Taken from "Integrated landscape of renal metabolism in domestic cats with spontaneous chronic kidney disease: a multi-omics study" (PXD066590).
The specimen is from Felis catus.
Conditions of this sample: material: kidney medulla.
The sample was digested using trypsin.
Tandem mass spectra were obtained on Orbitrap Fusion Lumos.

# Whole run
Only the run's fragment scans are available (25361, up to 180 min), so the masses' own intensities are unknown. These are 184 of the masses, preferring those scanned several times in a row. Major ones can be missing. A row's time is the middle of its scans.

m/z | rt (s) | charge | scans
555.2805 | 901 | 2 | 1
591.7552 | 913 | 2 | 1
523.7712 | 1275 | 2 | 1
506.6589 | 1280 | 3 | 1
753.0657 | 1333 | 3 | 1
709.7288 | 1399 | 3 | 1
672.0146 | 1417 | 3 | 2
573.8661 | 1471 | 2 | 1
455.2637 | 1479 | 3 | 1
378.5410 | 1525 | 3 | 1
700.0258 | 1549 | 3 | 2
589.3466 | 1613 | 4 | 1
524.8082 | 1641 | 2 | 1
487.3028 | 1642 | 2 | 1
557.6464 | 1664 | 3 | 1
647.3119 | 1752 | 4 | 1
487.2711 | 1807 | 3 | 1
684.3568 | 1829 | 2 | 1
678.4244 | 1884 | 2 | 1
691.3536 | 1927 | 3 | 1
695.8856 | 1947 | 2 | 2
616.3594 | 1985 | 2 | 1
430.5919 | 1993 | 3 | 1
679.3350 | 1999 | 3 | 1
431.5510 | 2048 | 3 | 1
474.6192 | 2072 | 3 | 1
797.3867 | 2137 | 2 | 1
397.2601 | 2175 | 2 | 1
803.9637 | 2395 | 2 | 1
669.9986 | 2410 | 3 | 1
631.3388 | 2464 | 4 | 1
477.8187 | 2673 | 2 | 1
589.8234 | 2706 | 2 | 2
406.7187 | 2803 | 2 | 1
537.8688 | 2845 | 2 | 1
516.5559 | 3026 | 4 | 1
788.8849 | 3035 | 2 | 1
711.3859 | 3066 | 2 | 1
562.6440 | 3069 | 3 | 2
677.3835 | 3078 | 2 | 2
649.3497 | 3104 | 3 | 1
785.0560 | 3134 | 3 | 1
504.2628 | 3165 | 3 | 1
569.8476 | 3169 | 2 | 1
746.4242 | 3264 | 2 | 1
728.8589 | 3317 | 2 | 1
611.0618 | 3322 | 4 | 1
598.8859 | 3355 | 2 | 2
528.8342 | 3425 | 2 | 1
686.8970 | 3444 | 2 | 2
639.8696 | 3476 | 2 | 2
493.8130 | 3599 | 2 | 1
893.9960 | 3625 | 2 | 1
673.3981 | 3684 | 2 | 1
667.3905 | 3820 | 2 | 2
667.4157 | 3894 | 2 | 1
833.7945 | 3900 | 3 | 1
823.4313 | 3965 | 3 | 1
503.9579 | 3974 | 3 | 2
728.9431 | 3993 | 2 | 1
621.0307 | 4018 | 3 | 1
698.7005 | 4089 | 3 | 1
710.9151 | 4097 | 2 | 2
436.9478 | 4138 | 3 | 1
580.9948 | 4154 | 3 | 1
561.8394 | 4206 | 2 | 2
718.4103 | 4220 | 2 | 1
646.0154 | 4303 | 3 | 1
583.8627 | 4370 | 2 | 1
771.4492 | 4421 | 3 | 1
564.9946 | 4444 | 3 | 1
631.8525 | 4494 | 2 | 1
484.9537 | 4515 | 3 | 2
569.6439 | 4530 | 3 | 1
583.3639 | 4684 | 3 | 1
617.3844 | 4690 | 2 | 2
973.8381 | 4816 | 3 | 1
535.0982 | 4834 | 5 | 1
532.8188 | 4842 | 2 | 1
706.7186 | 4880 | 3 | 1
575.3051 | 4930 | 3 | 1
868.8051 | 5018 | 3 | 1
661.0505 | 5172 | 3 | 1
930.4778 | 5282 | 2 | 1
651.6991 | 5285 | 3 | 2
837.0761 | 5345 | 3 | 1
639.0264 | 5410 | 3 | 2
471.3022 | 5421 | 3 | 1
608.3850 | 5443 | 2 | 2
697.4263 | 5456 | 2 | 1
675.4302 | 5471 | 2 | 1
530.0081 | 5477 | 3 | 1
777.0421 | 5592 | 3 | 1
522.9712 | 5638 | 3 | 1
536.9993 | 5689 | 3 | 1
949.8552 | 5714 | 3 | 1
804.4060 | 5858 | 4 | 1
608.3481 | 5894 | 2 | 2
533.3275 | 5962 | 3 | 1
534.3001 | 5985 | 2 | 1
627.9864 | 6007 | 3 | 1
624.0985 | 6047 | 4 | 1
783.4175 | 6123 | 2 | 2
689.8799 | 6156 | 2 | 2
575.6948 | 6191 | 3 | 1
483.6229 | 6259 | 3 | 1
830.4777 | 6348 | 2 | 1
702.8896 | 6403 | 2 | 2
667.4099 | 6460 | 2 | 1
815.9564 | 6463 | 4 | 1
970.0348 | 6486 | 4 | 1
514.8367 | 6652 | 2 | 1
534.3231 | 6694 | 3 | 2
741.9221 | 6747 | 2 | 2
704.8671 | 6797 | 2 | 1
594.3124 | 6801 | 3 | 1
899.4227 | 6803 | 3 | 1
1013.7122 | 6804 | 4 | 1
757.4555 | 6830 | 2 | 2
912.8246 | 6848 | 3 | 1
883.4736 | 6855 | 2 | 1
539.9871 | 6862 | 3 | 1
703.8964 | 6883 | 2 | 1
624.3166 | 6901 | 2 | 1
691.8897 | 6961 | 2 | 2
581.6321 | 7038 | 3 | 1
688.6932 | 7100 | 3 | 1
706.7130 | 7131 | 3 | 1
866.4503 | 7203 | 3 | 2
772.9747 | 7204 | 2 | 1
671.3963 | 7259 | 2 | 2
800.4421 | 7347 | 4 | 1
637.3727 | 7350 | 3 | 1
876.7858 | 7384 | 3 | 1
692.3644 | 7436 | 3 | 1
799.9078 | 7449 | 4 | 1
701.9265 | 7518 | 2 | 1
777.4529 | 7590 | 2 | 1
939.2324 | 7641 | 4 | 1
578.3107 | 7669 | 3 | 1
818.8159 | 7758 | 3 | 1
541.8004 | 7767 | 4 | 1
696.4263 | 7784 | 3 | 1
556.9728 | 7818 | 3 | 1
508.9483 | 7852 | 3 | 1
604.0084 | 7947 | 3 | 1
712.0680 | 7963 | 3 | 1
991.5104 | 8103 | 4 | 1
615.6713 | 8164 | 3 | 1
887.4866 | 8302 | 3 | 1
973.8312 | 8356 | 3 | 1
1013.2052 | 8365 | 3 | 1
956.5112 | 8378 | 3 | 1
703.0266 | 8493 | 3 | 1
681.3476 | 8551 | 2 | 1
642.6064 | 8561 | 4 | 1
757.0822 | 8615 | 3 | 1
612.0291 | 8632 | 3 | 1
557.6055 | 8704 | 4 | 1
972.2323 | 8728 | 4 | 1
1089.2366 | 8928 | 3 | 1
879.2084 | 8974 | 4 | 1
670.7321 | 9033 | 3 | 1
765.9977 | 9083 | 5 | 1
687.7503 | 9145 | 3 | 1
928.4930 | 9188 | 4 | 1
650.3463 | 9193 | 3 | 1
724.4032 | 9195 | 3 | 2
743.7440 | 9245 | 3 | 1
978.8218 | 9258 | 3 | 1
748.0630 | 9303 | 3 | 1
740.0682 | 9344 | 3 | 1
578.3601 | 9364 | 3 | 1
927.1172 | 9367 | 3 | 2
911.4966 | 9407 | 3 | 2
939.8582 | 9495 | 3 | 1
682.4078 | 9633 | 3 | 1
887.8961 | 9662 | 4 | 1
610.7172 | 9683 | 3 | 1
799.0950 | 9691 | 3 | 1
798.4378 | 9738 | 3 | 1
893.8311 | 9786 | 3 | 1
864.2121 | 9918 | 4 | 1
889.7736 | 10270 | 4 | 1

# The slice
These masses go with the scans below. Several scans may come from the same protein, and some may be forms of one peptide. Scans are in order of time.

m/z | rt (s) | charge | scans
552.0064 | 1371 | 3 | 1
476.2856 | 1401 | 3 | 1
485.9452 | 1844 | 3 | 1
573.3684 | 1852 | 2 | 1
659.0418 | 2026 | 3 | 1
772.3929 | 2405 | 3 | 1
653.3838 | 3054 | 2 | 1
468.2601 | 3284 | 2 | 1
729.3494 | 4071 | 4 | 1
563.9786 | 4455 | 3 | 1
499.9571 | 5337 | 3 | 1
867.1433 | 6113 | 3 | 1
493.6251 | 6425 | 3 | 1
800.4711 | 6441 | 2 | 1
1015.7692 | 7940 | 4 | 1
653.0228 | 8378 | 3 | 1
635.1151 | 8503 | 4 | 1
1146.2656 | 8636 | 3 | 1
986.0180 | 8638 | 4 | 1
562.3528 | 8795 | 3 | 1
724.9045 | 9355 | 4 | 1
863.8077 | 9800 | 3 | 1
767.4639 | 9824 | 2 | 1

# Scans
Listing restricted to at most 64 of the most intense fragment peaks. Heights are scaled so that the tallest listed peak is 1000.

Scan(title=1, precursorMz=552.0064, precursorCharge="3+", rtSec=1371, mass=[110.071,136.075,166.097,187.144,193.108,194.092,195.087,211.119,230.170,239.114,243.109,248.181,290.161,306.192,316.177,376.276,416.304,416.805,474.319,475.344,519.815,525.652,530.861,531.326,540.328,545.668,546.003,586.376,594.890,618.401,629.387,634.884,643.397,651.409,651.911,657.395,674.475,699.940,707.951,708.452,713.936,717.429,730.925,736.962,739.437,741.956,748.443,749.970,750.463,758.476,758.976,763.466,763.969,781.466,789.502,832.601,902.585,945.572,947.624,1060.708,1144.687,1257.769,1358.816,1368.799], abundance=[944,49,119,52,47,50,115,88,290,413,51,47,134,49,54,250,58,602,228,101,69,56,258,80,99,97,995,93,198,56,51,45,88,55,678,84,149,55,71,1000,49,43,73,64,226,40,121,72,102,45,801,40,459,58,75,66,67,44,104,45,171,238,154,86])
Marked peaks: 376.276 y1, 475.344 y2, 832.601 y3, 416.805 y3^2, 947.624 y4, 474.319 y4^2, 1060.708 y5, 530.861 y5^2, 594.890 y6^2, 651.911 y7^2, 708.452 y8^2, 758.976 y9^2, 239.114 b2, 586.376 y6-17^2, 643.397 y7-17^2, 699.940 y8-17^2, 749.970 y9-18^2, 750.463 y9-17^2, 211.119 a2, 546.003 precursor-18^3, 243.109 NQ internal, 110.071 H immonium, 230.170 cleaved tag
Assignment: HTLNQIDK[TMT6plex]VK[TMT6plex], 0.99

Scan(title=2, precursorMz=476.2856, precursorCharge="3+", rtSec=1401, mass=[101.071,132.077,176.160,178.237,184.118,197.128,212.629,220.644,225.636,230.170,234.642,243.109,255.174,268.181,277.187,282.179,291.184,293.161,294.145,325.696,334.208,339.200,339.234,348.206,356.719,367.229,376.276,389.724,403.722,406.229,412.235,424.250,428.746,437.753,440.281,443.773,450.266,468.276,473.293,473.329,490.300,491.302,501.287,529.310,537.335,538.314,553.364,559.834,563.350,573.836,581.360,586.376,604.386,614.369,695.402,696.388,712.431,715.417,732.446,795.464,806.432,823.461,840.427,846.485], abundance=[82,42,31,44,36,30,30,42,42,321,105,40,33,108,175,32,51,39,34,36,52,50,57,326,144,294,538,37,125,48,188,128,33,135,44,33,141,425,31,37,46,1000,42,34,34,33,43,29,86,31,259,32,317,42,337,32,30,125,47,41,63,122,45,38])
Marked peaks: 376.276 y1, 491.302 y2, 604.386 y3, 732.446 y4, 846.485 y5, 367.229 b1, 184.118 b1^2, 468.276 b2, 234.642 b2^2, 581.360 b3, 291.184 b3^2, 695.402 b4, 348.206 b4^2, 823.461 b5, 412.235 b5^2, 473.293 y2-18, 586.376 y3-18, 715.417 y4-17, 450.266 b2-18, 225.636 b2-18^2, 563.350 b3-18, 282.179 b3-18^2, 339.200 b4-18^2, 806.432 b5-17, 403.722 b5-17^2, 339.234 a1, 440.281 a2, 553.364 a3, 795.464 a5, 243.109 NQ internal, 101.071 Q immonium, 230.170 cleaved tag
Assignment: [TMT6plex]-HTLNQIDK[TMT6plex], 0.99

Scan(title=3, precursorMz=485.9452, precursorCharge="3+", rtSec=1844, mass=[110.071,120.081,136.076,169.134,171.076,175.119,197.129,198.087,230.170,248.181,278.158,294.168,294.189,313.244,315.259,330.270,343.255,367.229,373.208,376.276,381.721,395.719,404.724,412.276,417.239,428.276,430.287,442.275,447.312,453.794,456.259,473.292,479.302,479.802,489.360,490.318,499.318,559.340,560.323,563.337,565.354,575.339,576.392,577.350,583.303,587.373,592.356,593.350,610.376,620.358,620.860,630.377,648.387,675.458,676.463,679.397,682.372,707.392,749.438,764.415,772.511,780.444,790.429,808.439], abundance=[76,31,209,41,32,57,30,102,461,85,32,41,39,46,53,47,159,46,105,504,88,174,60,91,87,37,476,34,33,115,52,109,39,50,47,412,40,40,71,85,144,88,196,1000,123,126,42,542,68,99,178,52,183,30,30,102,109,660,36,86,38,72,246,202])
Marked peaks: 376.276 y1, 490.318 y2, 577.350 y3, 648.387 y4, 749.438 y5, 343.255 b1, 430.287 b2, 593.350 b3, 707.392 b4, 808.439 b5, 473.292 y2-17, 559.340 y3-18, 560.323 y3-17, 630.377 y4-18, 412.276 b2-18, 575.339 b3-18, 790.429 b5-18, 315.259 a1, 565.354 a3, 679.397 a4, 780.444 a5, 136.076 Y immonium, 230.170 cleaved tag
Assignment: [TMT6plex]-LSYNTASNK[TMT6plex], 0.99

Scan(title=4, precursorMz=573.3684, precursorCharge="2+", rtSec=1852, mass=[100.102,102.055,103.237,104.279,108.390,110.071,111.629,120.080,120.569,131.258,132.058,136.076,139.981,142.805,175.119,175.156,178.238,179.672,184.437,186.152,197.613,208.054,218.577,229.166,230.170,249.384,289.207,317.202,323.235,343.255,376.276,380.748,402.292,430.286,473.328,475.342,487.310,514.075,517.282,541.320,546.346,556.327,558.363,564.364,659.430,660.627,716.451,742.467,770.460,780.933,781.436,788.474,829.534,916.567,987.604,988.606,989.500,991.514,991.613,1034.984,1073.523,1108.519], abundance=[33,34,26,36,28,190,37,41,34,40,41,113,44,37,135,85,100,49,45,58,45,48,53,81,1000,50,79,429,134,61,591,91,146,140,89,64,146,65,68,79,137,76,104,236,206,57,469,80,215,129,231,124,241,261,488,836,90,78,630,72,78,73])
Marked peaks: 376.276 y1, 475.342 y2, 659.430 y4, 716.451 y5, 829.534 y6, 317.202 b1, 430.286 b2, 487.310 b3, 770.460 b6, 556.327 b4-18, 289.207 a1, 402.292 a2, 742.467 a6, 564.364 precursor-18^2, 230.170 cleaved tag
Assignment: [TMT6plex]-SIGSPVK[TMT6plex], 0.95

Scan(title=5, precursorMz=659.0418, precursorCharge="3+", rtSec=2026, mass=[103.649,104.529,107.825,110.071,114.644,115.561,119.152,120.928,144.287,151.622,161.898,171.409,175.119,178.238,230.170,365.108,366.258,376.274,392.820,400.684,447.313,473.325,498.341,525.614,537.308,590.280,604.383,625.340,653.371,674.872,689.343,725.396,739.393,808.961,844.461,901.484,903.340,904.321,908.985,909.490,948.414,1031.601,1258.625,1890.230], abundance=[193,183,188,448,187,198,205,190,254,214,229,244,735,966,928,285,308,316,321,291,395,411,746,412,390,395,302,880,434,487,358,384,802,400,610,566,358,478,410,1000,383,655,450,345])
Marked peaks: 175.119 y1, 498.341 y4, 1031.601 y9, 808.961 y14^2, 590.280 b3, 689.343 b4, 625.340 b9^2, 674.872 b10^2, 739.393 b11^2, 844.461 b13^2, 653.371 precursor-17^3, 110.071 H immonium, 230.170 cleaved tag
Assignment: [TMT6plex]-EAC[Carbamidomethyl]VVRPAHVEPLLR, 0.99

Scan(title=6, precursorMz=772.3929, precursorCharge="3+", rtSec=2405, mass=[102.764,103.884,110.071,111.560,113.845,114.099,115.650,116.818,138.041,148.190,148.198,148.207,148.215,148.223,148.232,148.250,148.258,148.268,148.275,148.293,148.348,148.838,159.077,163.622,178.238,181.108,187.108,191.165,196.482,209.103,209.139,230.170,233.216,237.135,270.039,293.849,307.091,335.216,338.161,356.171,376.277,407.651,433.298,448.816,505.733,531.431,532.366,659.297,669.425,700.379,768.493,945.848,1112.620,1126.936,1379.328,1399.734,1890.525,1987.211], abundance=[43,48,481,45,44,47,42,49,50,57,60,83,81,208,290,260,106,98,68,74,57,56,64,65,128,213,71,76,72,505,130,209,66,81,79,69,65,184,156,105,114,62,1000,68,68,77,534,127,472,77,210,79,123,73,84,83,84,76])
Marked peaks: 376.277 y1, 433.298 y2, 532.366 y3, 669.425 y4, 335.216 y4^2, 768.493 y5, 1112.620 y9, 1399.734 y12, 700.379 y12^2, 209.103 b2, 356.171 b3, 659.297 b6, 338.161 b3-18, 181.108 a2, 159.077 AS internal, 187.108 SV internal, 209.139 VH-28 internal, 237.135 VH internal, 110.071 H immonium, 230.170 cleaved tag
Assignment: HAFM[Oxidation]GVASVESASGEAVHVGK[TMT6plex], 0.99

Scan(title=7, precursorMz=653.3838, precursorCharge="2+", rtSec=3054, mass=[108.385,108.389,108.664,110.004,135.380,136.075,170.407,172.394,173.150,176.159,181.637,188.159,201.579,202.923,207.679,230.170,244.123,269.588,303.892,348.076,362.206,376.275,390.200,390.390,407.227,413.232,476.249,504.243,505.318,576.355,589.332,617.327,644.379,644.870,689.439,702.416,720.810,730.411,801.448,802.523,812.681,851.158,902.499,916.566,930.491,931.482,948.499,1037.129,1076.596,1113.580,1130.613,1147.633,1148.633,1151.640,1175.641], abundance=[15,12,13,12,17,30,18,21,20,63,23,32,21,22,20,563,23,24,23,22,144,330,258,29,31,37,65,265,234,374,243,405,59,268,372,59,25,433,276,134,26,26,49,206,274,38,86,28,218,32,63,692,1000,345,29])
Marked peaks: 376.275 y1, 505.318 y2, 576.355 y3, 689.439 y4, 802.523 y5, 916.566 y6, 390.200 b1, 504.243 b2, 617.327 b3, 730.411 b4, 801.448 b5, 930.491 b6, 362.206 a1, 476.249 a2, 589.332 a3, 702.416 a4, 902.499 a6, 644.379 precursor-18^2, 644.870 precursor-17^2, 230.170 cleaved tag
Assignment: [TMT6plex]-C[Carbamidomethyl]NLLAEK[TMT6plex], 0.99

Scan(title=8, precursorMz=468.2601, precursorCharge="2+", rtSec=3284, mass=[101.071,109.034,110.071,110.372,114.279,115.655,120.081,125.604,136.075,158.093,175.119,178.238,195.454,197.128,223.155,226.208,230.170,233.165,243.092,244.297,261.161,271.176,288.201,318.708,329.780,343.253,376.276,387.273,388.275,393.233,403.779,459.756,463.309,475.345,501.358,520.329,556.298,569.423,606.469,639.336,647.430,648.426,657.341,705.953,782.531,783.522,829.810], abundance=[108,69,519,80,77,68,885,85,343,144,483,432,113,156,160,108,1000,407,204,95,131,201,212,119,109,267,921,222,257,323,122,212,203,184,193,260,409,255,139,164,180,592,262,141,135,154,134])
Marked peaks: none
Assignment: not identified

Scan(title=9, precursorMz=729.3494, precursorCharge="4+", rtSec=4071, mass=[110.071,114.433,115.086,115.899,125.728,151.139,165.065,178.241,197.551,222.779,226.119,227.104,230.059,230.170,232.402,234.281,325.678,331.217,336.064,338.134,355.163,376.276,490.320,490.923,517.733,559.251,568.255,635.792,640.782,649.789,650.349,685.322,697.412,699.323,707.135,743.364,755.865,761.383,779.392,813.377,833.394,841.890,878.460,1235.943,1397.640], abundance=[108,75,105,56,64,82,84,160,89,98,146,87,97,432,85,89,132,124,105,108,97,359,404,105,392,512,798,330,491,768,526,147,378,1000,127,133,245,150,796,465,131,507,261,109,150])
Marked peaks: 376.276 y1, 490.320 y2, 650.349 y3, 325.678 y3^2, 779.392 y4, 878.460 y5, 517.733 b7^2, 568.255 b8^2, 649.789 b9^2, 1397.640 b10, 699.323 b10^2, 755.865 b11^2, 813.377 b12^2, 841.890 b13^2, 761.383 y4-18, 559.251 b8-18^2, 640.782 b9-18^2, 226.119 PQ internal, 355.163 PQE internal, 110.071 H immonium, 230.170 cleaved tag
Assignment: [TMT6plex]-ATYGC[Carbamidomethyl]HDTYVLDGPQEVEC[Carbamidomethyl]NK[TMT6plex], 0.99

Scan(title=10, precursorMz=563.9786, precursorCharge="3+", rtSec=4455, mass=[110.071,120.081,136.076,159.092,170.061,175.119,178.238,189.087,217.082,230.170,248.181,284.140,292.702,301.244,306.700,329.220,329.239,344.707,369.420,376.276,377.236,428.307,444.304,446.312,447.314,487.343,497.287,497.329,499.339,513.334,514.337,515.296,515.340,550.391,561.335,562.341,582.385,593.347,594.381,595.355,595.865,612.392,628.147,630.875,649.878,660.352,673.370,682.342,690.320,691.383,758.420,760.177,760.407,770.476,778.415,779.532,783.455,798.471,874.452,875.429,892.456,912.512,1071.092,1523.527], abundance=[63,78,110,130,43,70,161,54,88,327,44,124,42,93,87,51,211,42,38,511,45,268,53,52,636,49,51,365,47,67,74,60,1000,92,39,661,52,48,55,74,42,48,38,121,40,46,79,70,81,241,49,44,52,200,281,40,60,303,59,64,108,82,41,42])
Marked peaks: 376.276 y1, 447.314 y2, 562.341 y3, 691.383 y4, 778.415 y5, 892.456 y6, 329.239 b1, 428.307 b2, 515.340 b3, 612.392 b4, 798.471 b5, 912.512 b6, 673.370 y4-18, 760.407 y5-18, 874.452 y6-18, 875.429 y6-17, 497.329 b3-18, 594.381 b4-18, 301.244 a1, 487.343 a3, 770.476 a5, 189.087 SE-28 internal, 217.082 SE internal, 284.140 PW internal, 159.092 W immonium, 230.170 cleaved tag
Assignment: [TMT6plex]-VVSPWNSEDAK[TMT6plex], 0.99

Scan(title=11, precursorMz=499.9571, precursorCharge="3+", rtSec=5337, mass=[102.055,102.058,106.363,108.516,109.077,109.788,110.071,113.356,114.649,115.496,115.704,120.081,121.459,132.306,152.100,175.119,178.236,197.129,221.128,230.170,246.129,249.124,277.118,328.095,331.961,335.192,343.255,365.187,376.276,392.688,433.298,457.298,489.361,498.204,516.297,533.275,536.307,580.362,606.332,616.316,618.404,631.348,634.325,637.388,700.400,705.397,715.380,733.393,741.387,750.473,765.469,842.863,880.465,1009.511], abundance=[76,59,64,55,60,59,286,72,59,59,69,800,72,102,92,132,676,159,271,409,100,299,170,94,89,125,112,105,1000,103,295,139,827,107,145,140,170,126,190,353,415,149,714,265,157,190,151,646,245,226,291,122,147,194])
Marked peaks: 376.276 y1, 489.361 y2, 618.404 y3, 765.469 y4, 533.275 b3, 634.325 b4, 733.393 b5, 880.465 b6, 1009.511 b7, 616.316 b4-18, 715.380 b5-18, 606.332 a4, 705.397 a5, 249.124 FE-28 internal, 277.118 FE internal, 102.055 E immonium, 120.081 F immonium, 230.170 cleaved tag
Assignment: [TMT6plex]-ESSTVFELK[TMT6plex], 0.99

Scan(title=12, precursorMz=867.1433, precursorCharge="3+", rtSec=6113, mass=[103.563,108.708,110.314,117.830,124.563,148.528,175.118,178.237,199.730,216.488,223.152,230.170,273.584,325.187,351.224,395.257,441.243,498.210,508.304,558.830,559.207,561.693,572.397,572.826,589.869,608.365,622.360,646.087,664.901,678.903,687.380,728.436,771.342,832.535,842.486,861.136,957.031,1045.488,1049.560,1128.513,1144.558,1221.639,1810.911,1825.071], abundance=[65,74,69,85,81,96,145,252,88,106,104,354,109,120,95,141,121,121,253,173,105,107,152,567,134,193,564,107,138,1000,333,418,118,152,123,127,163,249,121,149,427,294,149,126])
Marked peaks: 175.118 y1, 687.380 y6, 1045.488 y9, 1144.558 y10, 1810.911 y16, 395.257 b3^2, 508.304 b5^2, 572.826 b6^2, 622.360 b7^2, 678.903 b8^2, 728.436 b9^2, 842.486 b11^2, 957.031 b13^2, 1049.560 b15^2, 861.136 precursor-18^3, 230.170 cleaved tag
Assignment: [TMT6plex]-MAK[TMT6plex]PEEVLVVENDQGEVVR, 0.99

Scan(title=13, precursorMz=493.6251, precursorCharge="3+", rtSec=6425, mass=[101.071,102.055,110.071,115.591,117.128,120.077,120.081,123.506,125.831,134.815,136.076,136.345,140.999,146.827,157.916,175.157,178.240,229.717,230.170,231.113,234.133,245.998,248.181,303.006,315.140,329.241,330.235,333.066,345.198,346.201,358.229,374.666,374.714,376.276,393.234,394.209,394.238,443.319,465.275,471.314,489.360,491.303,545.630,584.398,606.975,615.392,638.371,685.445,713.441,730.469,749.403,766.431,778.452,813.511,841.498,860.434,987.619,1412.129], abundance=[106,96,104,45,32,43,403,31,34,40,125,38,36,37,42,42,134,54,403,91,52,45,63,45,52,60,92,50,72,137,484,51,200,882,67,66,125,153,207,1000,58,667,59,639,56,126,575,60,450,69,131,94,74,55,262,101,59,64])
Marked peaks: 376.276 y1, 491.303 y2, 638.371 y3, 766.431 y4, 358.229 b1, 471.314 b2, 584.398 b3, 713.441 b4, 841.498 b5, 749.403 y4-17, 374.714 y4-18^2, 330.235 a1, 443.319 a2, 685.445 a4, 101.071 Q immonium, 102.055 E immonium, 120.081 F immonium, 230.170 cleaved tag
Assignment: [TMT6plex]-QLLEQFDK[TMT6plex], 0.99

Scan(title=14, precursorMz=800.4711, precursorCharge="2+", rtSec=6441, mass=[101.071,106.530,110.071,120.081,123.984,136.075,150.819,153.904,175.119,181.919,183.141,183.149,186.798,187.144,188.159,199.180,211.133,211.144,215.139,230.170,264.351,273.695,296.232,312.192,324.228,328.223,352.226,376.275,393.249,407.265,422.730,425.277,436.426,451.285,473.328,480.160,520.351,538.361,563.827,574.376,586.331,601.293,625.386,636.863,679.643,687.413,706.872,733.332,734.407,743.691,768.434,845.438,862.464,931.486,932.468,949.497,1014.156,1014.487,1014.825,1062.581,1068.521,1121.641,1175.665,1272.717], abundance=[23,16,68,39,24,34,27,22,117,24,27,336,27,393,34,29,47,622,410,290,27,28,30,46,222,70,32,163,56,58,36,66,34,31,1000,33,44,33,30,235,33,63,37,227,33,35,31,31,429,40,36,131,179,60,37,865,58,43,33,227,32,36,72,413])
Marked peaks: 376.275 y1, 473.328 y2, 574.376 y3, 734.407 y4, 862.464 y5, 949.497 y6, 1062.581 y7, 1175.665 y8, 1272.717 y9, 636.863 y9^2, 215.139 b2, 328.223 b3, 425.277 b4, 538.361 b5, 845.438 y5-17, 931.486 y6-18, 932.468 y6-17, 407.265 b4-18, 520.351 b5-18, 187.144 a2, 183.149 IP-28 internal, 211.144 IP internal, 324.228 IIP internal, 101.071 Q immonium, 230.170 cleaved tag
Assignment: TIIPLISQC[Carbamidomethyl]TPK[TMT6plex], 0.99

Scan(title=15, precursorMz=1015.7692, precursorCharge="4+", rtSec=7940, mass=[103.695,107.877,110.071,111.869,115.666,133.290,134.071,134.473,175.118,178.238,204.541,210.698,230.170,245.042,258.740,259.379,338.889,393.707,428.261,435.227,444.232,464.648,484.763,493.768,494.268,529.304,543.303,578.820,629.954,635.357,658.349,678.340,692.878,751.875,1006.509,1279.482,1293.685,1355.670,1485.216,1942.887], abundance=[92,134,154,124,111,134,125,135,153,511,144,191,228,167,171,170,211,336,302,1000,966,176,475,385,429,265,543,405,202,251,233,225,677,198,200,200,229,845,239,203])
Marked peaks: 175.118 y1, 1355.670 y12, 678.340 y12^2, 751.875 y13^2, 658.349 b3, 393.707 b4^2, 444.232 b5^2, 493.768 b6^2, 543.303 b7^2, 578.820 b8^2, 635.357 b9^2, 692.878 b10^2, 435.227 b5-18^2, 484.763 b6-18^2, 110.071 H immonium, 230.170 cleaved tag, 494.268 b6^2+i
Assignment: [TMT6plex]-YQHQTVVAIDLAGDETIQGSSLFPGHVQAYEEAVR with an M+2 precursor, 0.90

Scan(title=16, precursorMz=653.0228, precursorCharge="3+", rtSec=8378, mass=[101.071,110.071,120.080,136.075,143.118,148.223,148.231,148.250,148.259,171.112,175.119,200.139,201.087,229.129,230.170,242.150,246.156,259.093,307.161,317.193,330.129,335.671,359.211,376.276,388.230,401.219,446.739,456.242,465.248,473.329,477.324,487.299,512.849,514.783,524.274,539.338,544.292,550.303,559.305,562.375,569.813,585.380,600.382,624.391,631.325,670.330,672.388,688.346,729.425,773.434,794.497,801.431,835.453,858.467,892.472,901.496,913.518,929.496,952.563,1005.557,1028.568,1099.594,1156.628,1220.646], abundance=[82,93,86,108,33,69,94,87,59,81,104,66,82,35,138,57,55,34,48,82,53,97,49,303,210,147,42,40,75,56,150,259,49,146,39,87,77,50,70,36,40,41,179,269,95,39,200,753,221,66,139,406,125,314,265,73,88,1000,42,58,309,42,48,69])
Marked peaks: 175.119 y1, 246.156 y2, 317.193 y3, 388.230 y4, 487.299 y5, 600.382 y6, 729.425 y7, 858.467 y8, 1156.628 y11, 359.211 b1, 544.292 b3, 631.325 b4, 688.346 b5, 801.431 b6, 929.496 b7, 1099.594 b9, 229.129 y2-17, 569.813 y11-18^2, 670.330 b5-18, 773.434 a6, 901.496 a7, 143.118 GL-28 internal, 171.112 GL internal, 201.087 AE internal, 242.150 LQ internal, 259.093 EE internal, 330.129 AEE internal, 101.071 Q immonium, 230.170 cleaved tag
Assignment: [TMT6plex]-EQGSGLQVAEELVAAAR, 0.99

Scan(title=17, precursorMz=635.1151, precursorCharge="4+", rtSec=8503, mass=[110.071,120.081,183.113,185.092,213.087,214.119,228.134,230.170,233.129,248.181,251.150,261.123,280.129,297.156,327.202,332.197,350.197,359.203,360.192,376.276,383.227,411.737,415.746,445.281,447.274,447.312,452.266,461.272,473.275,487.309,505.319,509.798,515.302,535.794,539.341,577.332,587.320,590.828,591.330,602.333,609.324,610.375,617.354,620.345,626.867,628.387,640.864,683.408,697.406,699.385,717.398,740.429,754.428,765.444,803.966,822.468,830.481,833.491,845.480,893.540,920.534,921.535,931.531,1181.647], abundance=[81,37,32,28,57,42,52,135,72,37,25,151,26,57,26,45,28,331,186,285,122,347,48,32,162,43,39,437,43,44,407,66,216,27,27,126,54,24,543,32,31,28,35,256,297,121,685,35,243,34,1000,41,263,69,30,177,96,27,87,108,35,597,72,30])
Marked peaks: 376.276 y1, 505.319 y2, 620.345 y3, 717.398 y4, 359.203 y4^2, 830.481 y5, 415.746 y5^2, 931.531 y6, 515.302 b3, 628.387 b4, 765.444 b5, 383.227 b5^2, 822.468 b6, 411.737 b6^2, 921.535 b7, 461.272 b7^2, 509.798 b8^2, 1181.647 b9, 591.330 b9^2, 640.864 b10^2, 697.406 b11^2, 754.428 b12^2, 803.966 b13^2, 602.333 y3-18, 699.385 y4-18, 350.197 y4-18^2, 610.375 b4-18, 452.266 b7-18^2, 845.480 b14-18^2, 487.309 a3, 893.540 a7, 185.092 PD-28 internal, 213.087 PD internal, 214.119 NV internal, 228.134 IN internal, 233.129 PY-28 internal, 251.150 IH internal, 261.123 PY internal, 327.202 VIN internal, 360.192 VPY internal, 473.275 PYVI internal, 587.320 PYVIN internal, 110.071 H immonium, 230.170 cleaved tag
Assignment: [TMT6plex]-GIDIHGVPYVINVTLPDEK[TMT6plex], 0.99

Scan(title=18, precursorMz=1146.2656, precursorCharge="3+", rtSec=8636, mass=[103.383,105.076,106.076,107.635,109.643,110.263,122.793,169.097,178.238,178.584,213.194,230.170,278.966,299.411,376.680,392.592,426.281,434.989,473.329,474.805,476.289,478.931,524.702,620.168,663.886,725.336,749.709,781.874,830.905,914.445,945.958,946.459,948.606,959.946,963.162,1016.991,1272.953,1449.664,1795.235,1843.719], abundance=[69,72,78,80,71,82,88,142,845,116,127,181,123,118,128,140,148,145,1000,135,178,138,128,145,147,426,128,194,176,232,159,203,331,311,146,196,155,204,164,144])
Marked peaks: 473.329 y2, 426.281 y6^2, 948.606 y7, 474.805 y7^2, 1449.664 b10, 725.336 b10^2, 781.874 b11^2, 959.946 b14^2, 476.289 PPPAI internal, 230.170 cleaved tag
Assignment: [TMT6plex]-C[Carbamidomethyl]TEEGRWSVDLPVC[Carbamidomethyl]LPVTC[Carbamidomethyl]PPPAIPK[TMT6plex], 0.60

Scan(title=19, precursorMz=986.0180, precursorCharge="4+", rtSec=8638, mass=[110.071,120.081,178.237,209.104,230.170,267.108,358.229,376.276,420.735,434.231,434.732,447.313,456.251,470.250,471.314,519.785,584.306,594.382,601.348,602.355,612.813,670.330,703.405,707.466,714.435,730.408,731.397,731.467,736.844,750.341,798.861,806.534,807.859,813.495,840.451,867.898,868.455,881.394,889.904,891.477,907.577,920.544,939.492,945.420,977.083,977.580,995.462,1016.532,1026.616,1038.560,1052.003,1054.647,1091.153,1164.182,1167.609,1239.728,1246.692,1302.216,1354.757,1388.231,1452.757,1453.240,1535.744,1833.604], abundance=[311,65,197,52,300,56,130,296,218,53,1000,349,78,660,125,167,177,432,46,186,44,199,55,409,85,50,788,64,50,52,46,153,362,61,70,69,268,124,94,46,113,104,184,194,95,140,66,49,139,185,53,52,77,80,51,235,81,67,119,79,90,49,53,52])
Marked peaks: 376.276 y1, 447.313 y2, 594.382 y3, 707.466 y4, 806.534 y5, 907.577 y6, 1054.647 y7, 1239.728 y9, 1354.757 y10, 920.544 y12^2, 977.083 y13^2, 1026.616 y14^2, 1164.182 y16^2, 358.229 b1, 471.314 b2, 602.355 b3, 731.397 b4, 868.455 b5, 434.732 b5^2, 939.492 b6, 470.250 b6^2, 1038.560 b7, 519.785 b7^2, 1167.609 b8, 584.306 b8^2, 612.813 b9^2, 670.330 b10^2, 750.341 b11^2, 807.859 b12^2, 881.394 b13^2, 945.420 b14^2, 703.405 a4, 209.104 HA internal, 267.108 EH internal, 601.348 K[TMT6plex]QD internal, 714.435 LK[TMT6plex]QD internal, 110.071 H immonium, 120.081 F immonium, 230.170 cleaved tag, 977.580 y13^2+i
Assignment: [TMT6plex]-QLMEHAVEGDC[Carbamidomethyl]DFQVLK[TMT6plex]QDGQFTVLFAK[TMT6plex], 0.99

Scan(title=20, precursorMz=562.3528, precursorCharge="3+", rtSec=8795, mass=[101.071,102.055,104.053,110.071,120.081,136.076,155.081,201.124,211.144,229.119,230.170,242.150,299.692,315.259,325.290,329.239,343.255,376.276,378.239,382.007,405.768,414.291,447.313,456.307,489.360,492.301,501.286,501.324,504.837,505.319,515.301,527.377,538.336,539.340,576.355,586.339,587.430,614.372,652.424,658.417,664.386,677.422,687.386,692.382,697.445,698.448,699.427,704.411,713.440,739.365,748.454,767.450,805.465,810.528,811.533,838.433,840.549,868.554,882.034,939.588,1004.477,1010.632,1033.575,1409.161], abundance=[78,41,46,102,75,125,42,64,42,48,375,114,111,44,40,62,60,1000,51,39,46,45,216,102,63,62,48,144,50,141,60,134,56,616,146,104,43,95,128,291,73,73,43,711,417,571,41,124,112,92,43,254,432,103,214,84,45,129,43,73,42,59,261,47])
Marked peaks: 376.276 y1, 505.319 y2, 576.355 y3, 704.411 y4, 343.255 b1, 414.291 b2, 527.377 b3, 658.417 b4, 868.554 b6, 687.386 y4-17, 315.259 a1, 101.071 Q immonium, 102.055 E immonium, 104.053 M immonium, 230.170 cleaved tag
Assignment: [TMT6plex]-IALMPLLQAEK[TMT6plex], 0.99

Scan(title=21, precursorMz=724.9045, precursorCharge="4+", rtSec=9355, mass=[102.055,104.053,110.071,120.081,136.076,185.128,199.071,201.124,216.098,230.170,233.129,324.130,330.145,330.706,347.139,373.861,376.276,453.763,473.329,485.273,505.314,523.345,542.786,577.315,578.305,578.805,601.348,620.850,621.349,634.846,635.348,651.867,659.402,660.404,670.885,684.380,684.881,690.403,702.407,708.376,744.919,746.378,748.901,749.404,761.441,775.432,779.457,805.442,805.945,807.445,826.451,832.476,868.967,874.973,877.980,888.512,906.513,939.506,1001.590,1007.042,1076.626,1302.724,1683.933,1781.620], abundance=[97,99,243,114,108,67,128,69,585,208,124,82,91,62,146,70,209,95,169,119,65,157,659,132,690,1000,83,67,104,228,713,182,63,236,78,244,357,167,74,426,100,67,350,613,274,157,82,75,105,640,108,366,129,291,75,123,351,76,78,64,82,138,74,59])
Marked peaks: 376.276 y1, 523.345 y2, 660.404 y3, 330.706 y3^2, 775.432 y4, 888.512 y5, 1001.590 y6, 601.348 y8^2, 1302.724 y9, 651.867 y9^2, 744.919 y11^2, 826.451 y12^2, 874.973 y13^2, 708.376 b4, 807.445 b5, 906.513 b6, 1076.626 b8, 102.055 E immonium, 110.071 H immonium, 120.081 F immonium, 136.076 Y immonium, 230.170 cleaved tag
Assignment: [TMT6plex]-YVSEVVIGAPYSVTAELLDHFK[TMT6plex] with an M+1 precursor, 0.99

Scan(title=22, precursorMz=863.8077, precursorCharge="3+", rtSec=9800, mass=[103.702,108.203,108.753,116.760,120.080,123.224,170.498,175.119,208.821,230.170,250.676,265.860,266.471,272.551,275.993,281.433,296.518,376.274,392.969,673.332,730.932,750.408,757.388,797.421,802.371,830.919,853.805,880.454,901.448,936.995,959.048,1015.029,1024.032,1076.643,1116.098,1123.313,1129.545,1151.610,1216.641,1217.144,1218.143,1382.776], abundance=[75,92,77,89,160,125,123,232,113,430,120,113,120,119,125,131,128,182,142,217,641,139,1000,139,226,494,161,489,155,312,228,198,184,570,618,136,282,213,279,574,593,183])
Marked peaks: 175.119 y1, 1076.643 y10, 730.932 y13^2, 959.048 y17^2, 673.332 b4, 802.371 b5, 901.448 b6, 1129.545 b8, 757.388 b11^2, 830.919 b12^2, 880.454 b13^2, 936.995 b14^2, 1024.032 b16^2, 1116.098 b18^2, 1151.610 b19^2, 1015.029 b16-18^2, 120.080 F immonium, 230.170 cleaved tag
Assignment: [TMT6plex]-EGQEEVLDRLDFVLSSLAALR, 0.99

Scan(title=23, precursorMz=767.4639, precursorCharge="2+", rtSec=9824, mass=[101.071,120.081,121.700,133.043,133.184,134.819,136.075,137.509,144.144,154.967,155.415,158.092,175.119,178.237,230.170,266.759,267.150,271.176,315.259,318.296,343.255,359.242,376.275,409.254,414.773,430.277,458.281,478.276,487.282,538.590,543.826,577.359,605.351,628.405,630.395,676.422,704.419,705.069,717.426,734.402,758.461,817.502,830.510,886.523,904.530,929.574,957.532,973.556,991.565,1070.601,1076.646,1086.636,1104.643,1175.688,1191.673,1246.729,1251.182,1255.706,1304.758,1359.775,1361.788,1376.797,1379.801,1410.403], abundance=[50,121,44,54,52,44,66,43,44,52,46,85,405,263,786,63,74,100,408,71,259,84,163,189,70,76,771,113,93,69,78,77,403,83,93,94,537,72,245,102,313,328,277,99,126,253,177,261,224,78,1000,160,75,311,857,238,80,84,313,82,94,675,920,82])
Marked peaks: 175.119 y1, 359.242 y3, 430.277 y4, 630.395 y6, 717.426 y7, 830.510 y8, 929.574 y9, 1076.646 y10, 1191.673 y11, 343.255 b1, 458.281 b2, 605.351 b3, 704.419 b4, 817.502 b5, 904.530 b6, 991.565 b7, 1104.643 b8, 1175.688 b9, 1246.729 b10, 158.092 y1-17, 271.176 y2-17, 886.523 b6-18, 973.556 b7-18, 1086.636 b8-18, 315.259 a1, 577.359 a3, 676.422 a4, 758.461 precursor-18^2, 120.081 F immonium, 230.170 cleaved tag
Assignment: [TMT6plex]-LDFVLSSLAALR, 0.99

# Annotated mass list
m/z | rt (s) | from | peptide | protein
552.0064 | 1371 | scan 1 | HTLNQIDK[TMT6plex]VK[TMT6plex] | AHSG
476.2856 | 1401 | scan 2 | [TMT6plex]-HTLNQIDK[TMT6plex] | AHSG
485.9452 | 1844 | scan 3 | [TMT6plex]-LSYNTASNK[TMT6plex] | RPL34
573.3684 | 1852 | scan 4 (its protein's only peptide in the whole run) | [TMT6plex]-SIGSPVK[TMT6plex] | TMX3 (rests on one peptide)
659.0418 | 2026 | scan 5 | [TMT6plex]-EAC[Carbamidomethyl]VVRPAHVEPLLR | NAPRT
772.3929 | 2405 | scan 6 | HAFM[Oxidation]GVASVESASGEAVHVGK[TMT6plex] | AHSG
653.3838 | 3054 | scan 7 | [TMT6plex]-C[Carbamidomethyl]NLLAEK[TMT6plex] | AHSG
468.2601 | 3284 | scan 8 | unlabelled | -
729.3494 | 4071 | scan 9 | [TMT6plex]-ATYGC[Carbamidomethyl]HDTYVLDGPQEVEC[Carbamidomethyl]NK[TMT6plex] | APOH
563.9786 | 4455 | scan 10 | [TMT6plex]-VVSPWNSEDAK[TMT6plex] | PDHB
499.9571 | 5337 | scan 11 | [TMT6plex]-ESSTVFELK[TMT6plex] | ELOB
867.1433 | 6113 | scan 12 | [TMT6plex]-MAK[TMT6plex]PEEVLVVENDQGEVVR | XPO1
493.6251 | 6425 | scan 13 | [TMT6plex]-QLLEQFDK[TMT6plex] | HACL1
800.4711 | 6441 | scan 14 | TIIPLISQC[Carbamidomethyl]TPK[TMT6plex] | MDH2
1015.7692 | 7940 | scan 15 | [TMT6plex]-YQHQTVVAIDLAGDETIQGSSLFPGHVQAYEEAVR with an M+2 precursor | ADA
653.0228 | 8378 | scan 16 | [TMT6plex]-EQGSGLQVAEELVAAAR | PPM1F
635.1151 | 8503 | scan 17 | [TMT6plex]-GIDIHGVPYVINVTLPDEK[TMT6plex] | DDX1
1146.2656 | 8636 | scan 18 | [TMT6plex]-C[Carbamidomethyl]TEEGRWSVDLPVC[Carbamidomethyl]LPVTC[Carbamidomethyl]PPPAIPK[TMT6plex] (uncertain) | APOH, if the peptide is right
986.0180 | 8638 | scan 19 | [TMT6plex]-QLMEHAVEGDC[Carbamidomethyl]DFQVLK[TMT6plex]QDGQFTVLFAK[TMT6plex] | AHSG
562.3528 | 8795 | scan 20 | [TMT6plex]-IALMPLLQAEK[TMT6plex] | NDUFA13
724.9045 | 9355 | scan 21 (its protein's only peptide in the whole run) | [TMT6plex]-YVSEVVIGAPYSVTAELLDHFK[TMT6plex] with an M+1 precursor | PCYT2 (rests on one peptide)
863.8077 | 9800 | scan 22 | [TMT6plex]-EGQEEVLDRLDFVLSSLAALR | RMDN3
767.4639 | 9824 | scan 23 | [TMT6plex]-LDFVLSSLAALR | RMDN3

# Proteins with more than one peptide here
- Scans 1, 2, 6, 7 and 19: 5 peptides of Alpha-2-HS-glycoprotein (AHSG, A0ABI7YYG7). These scans cover residues 58-67, 104-131, 219-225 and 312-332 of its 361 residues.
- Scans 22 and 23: 2 peptides of Regulator of microtubule dynamics protein 3 (RMDN3, A0ABI7XJ25). These scans cover residues 85-105 of its 493 residues.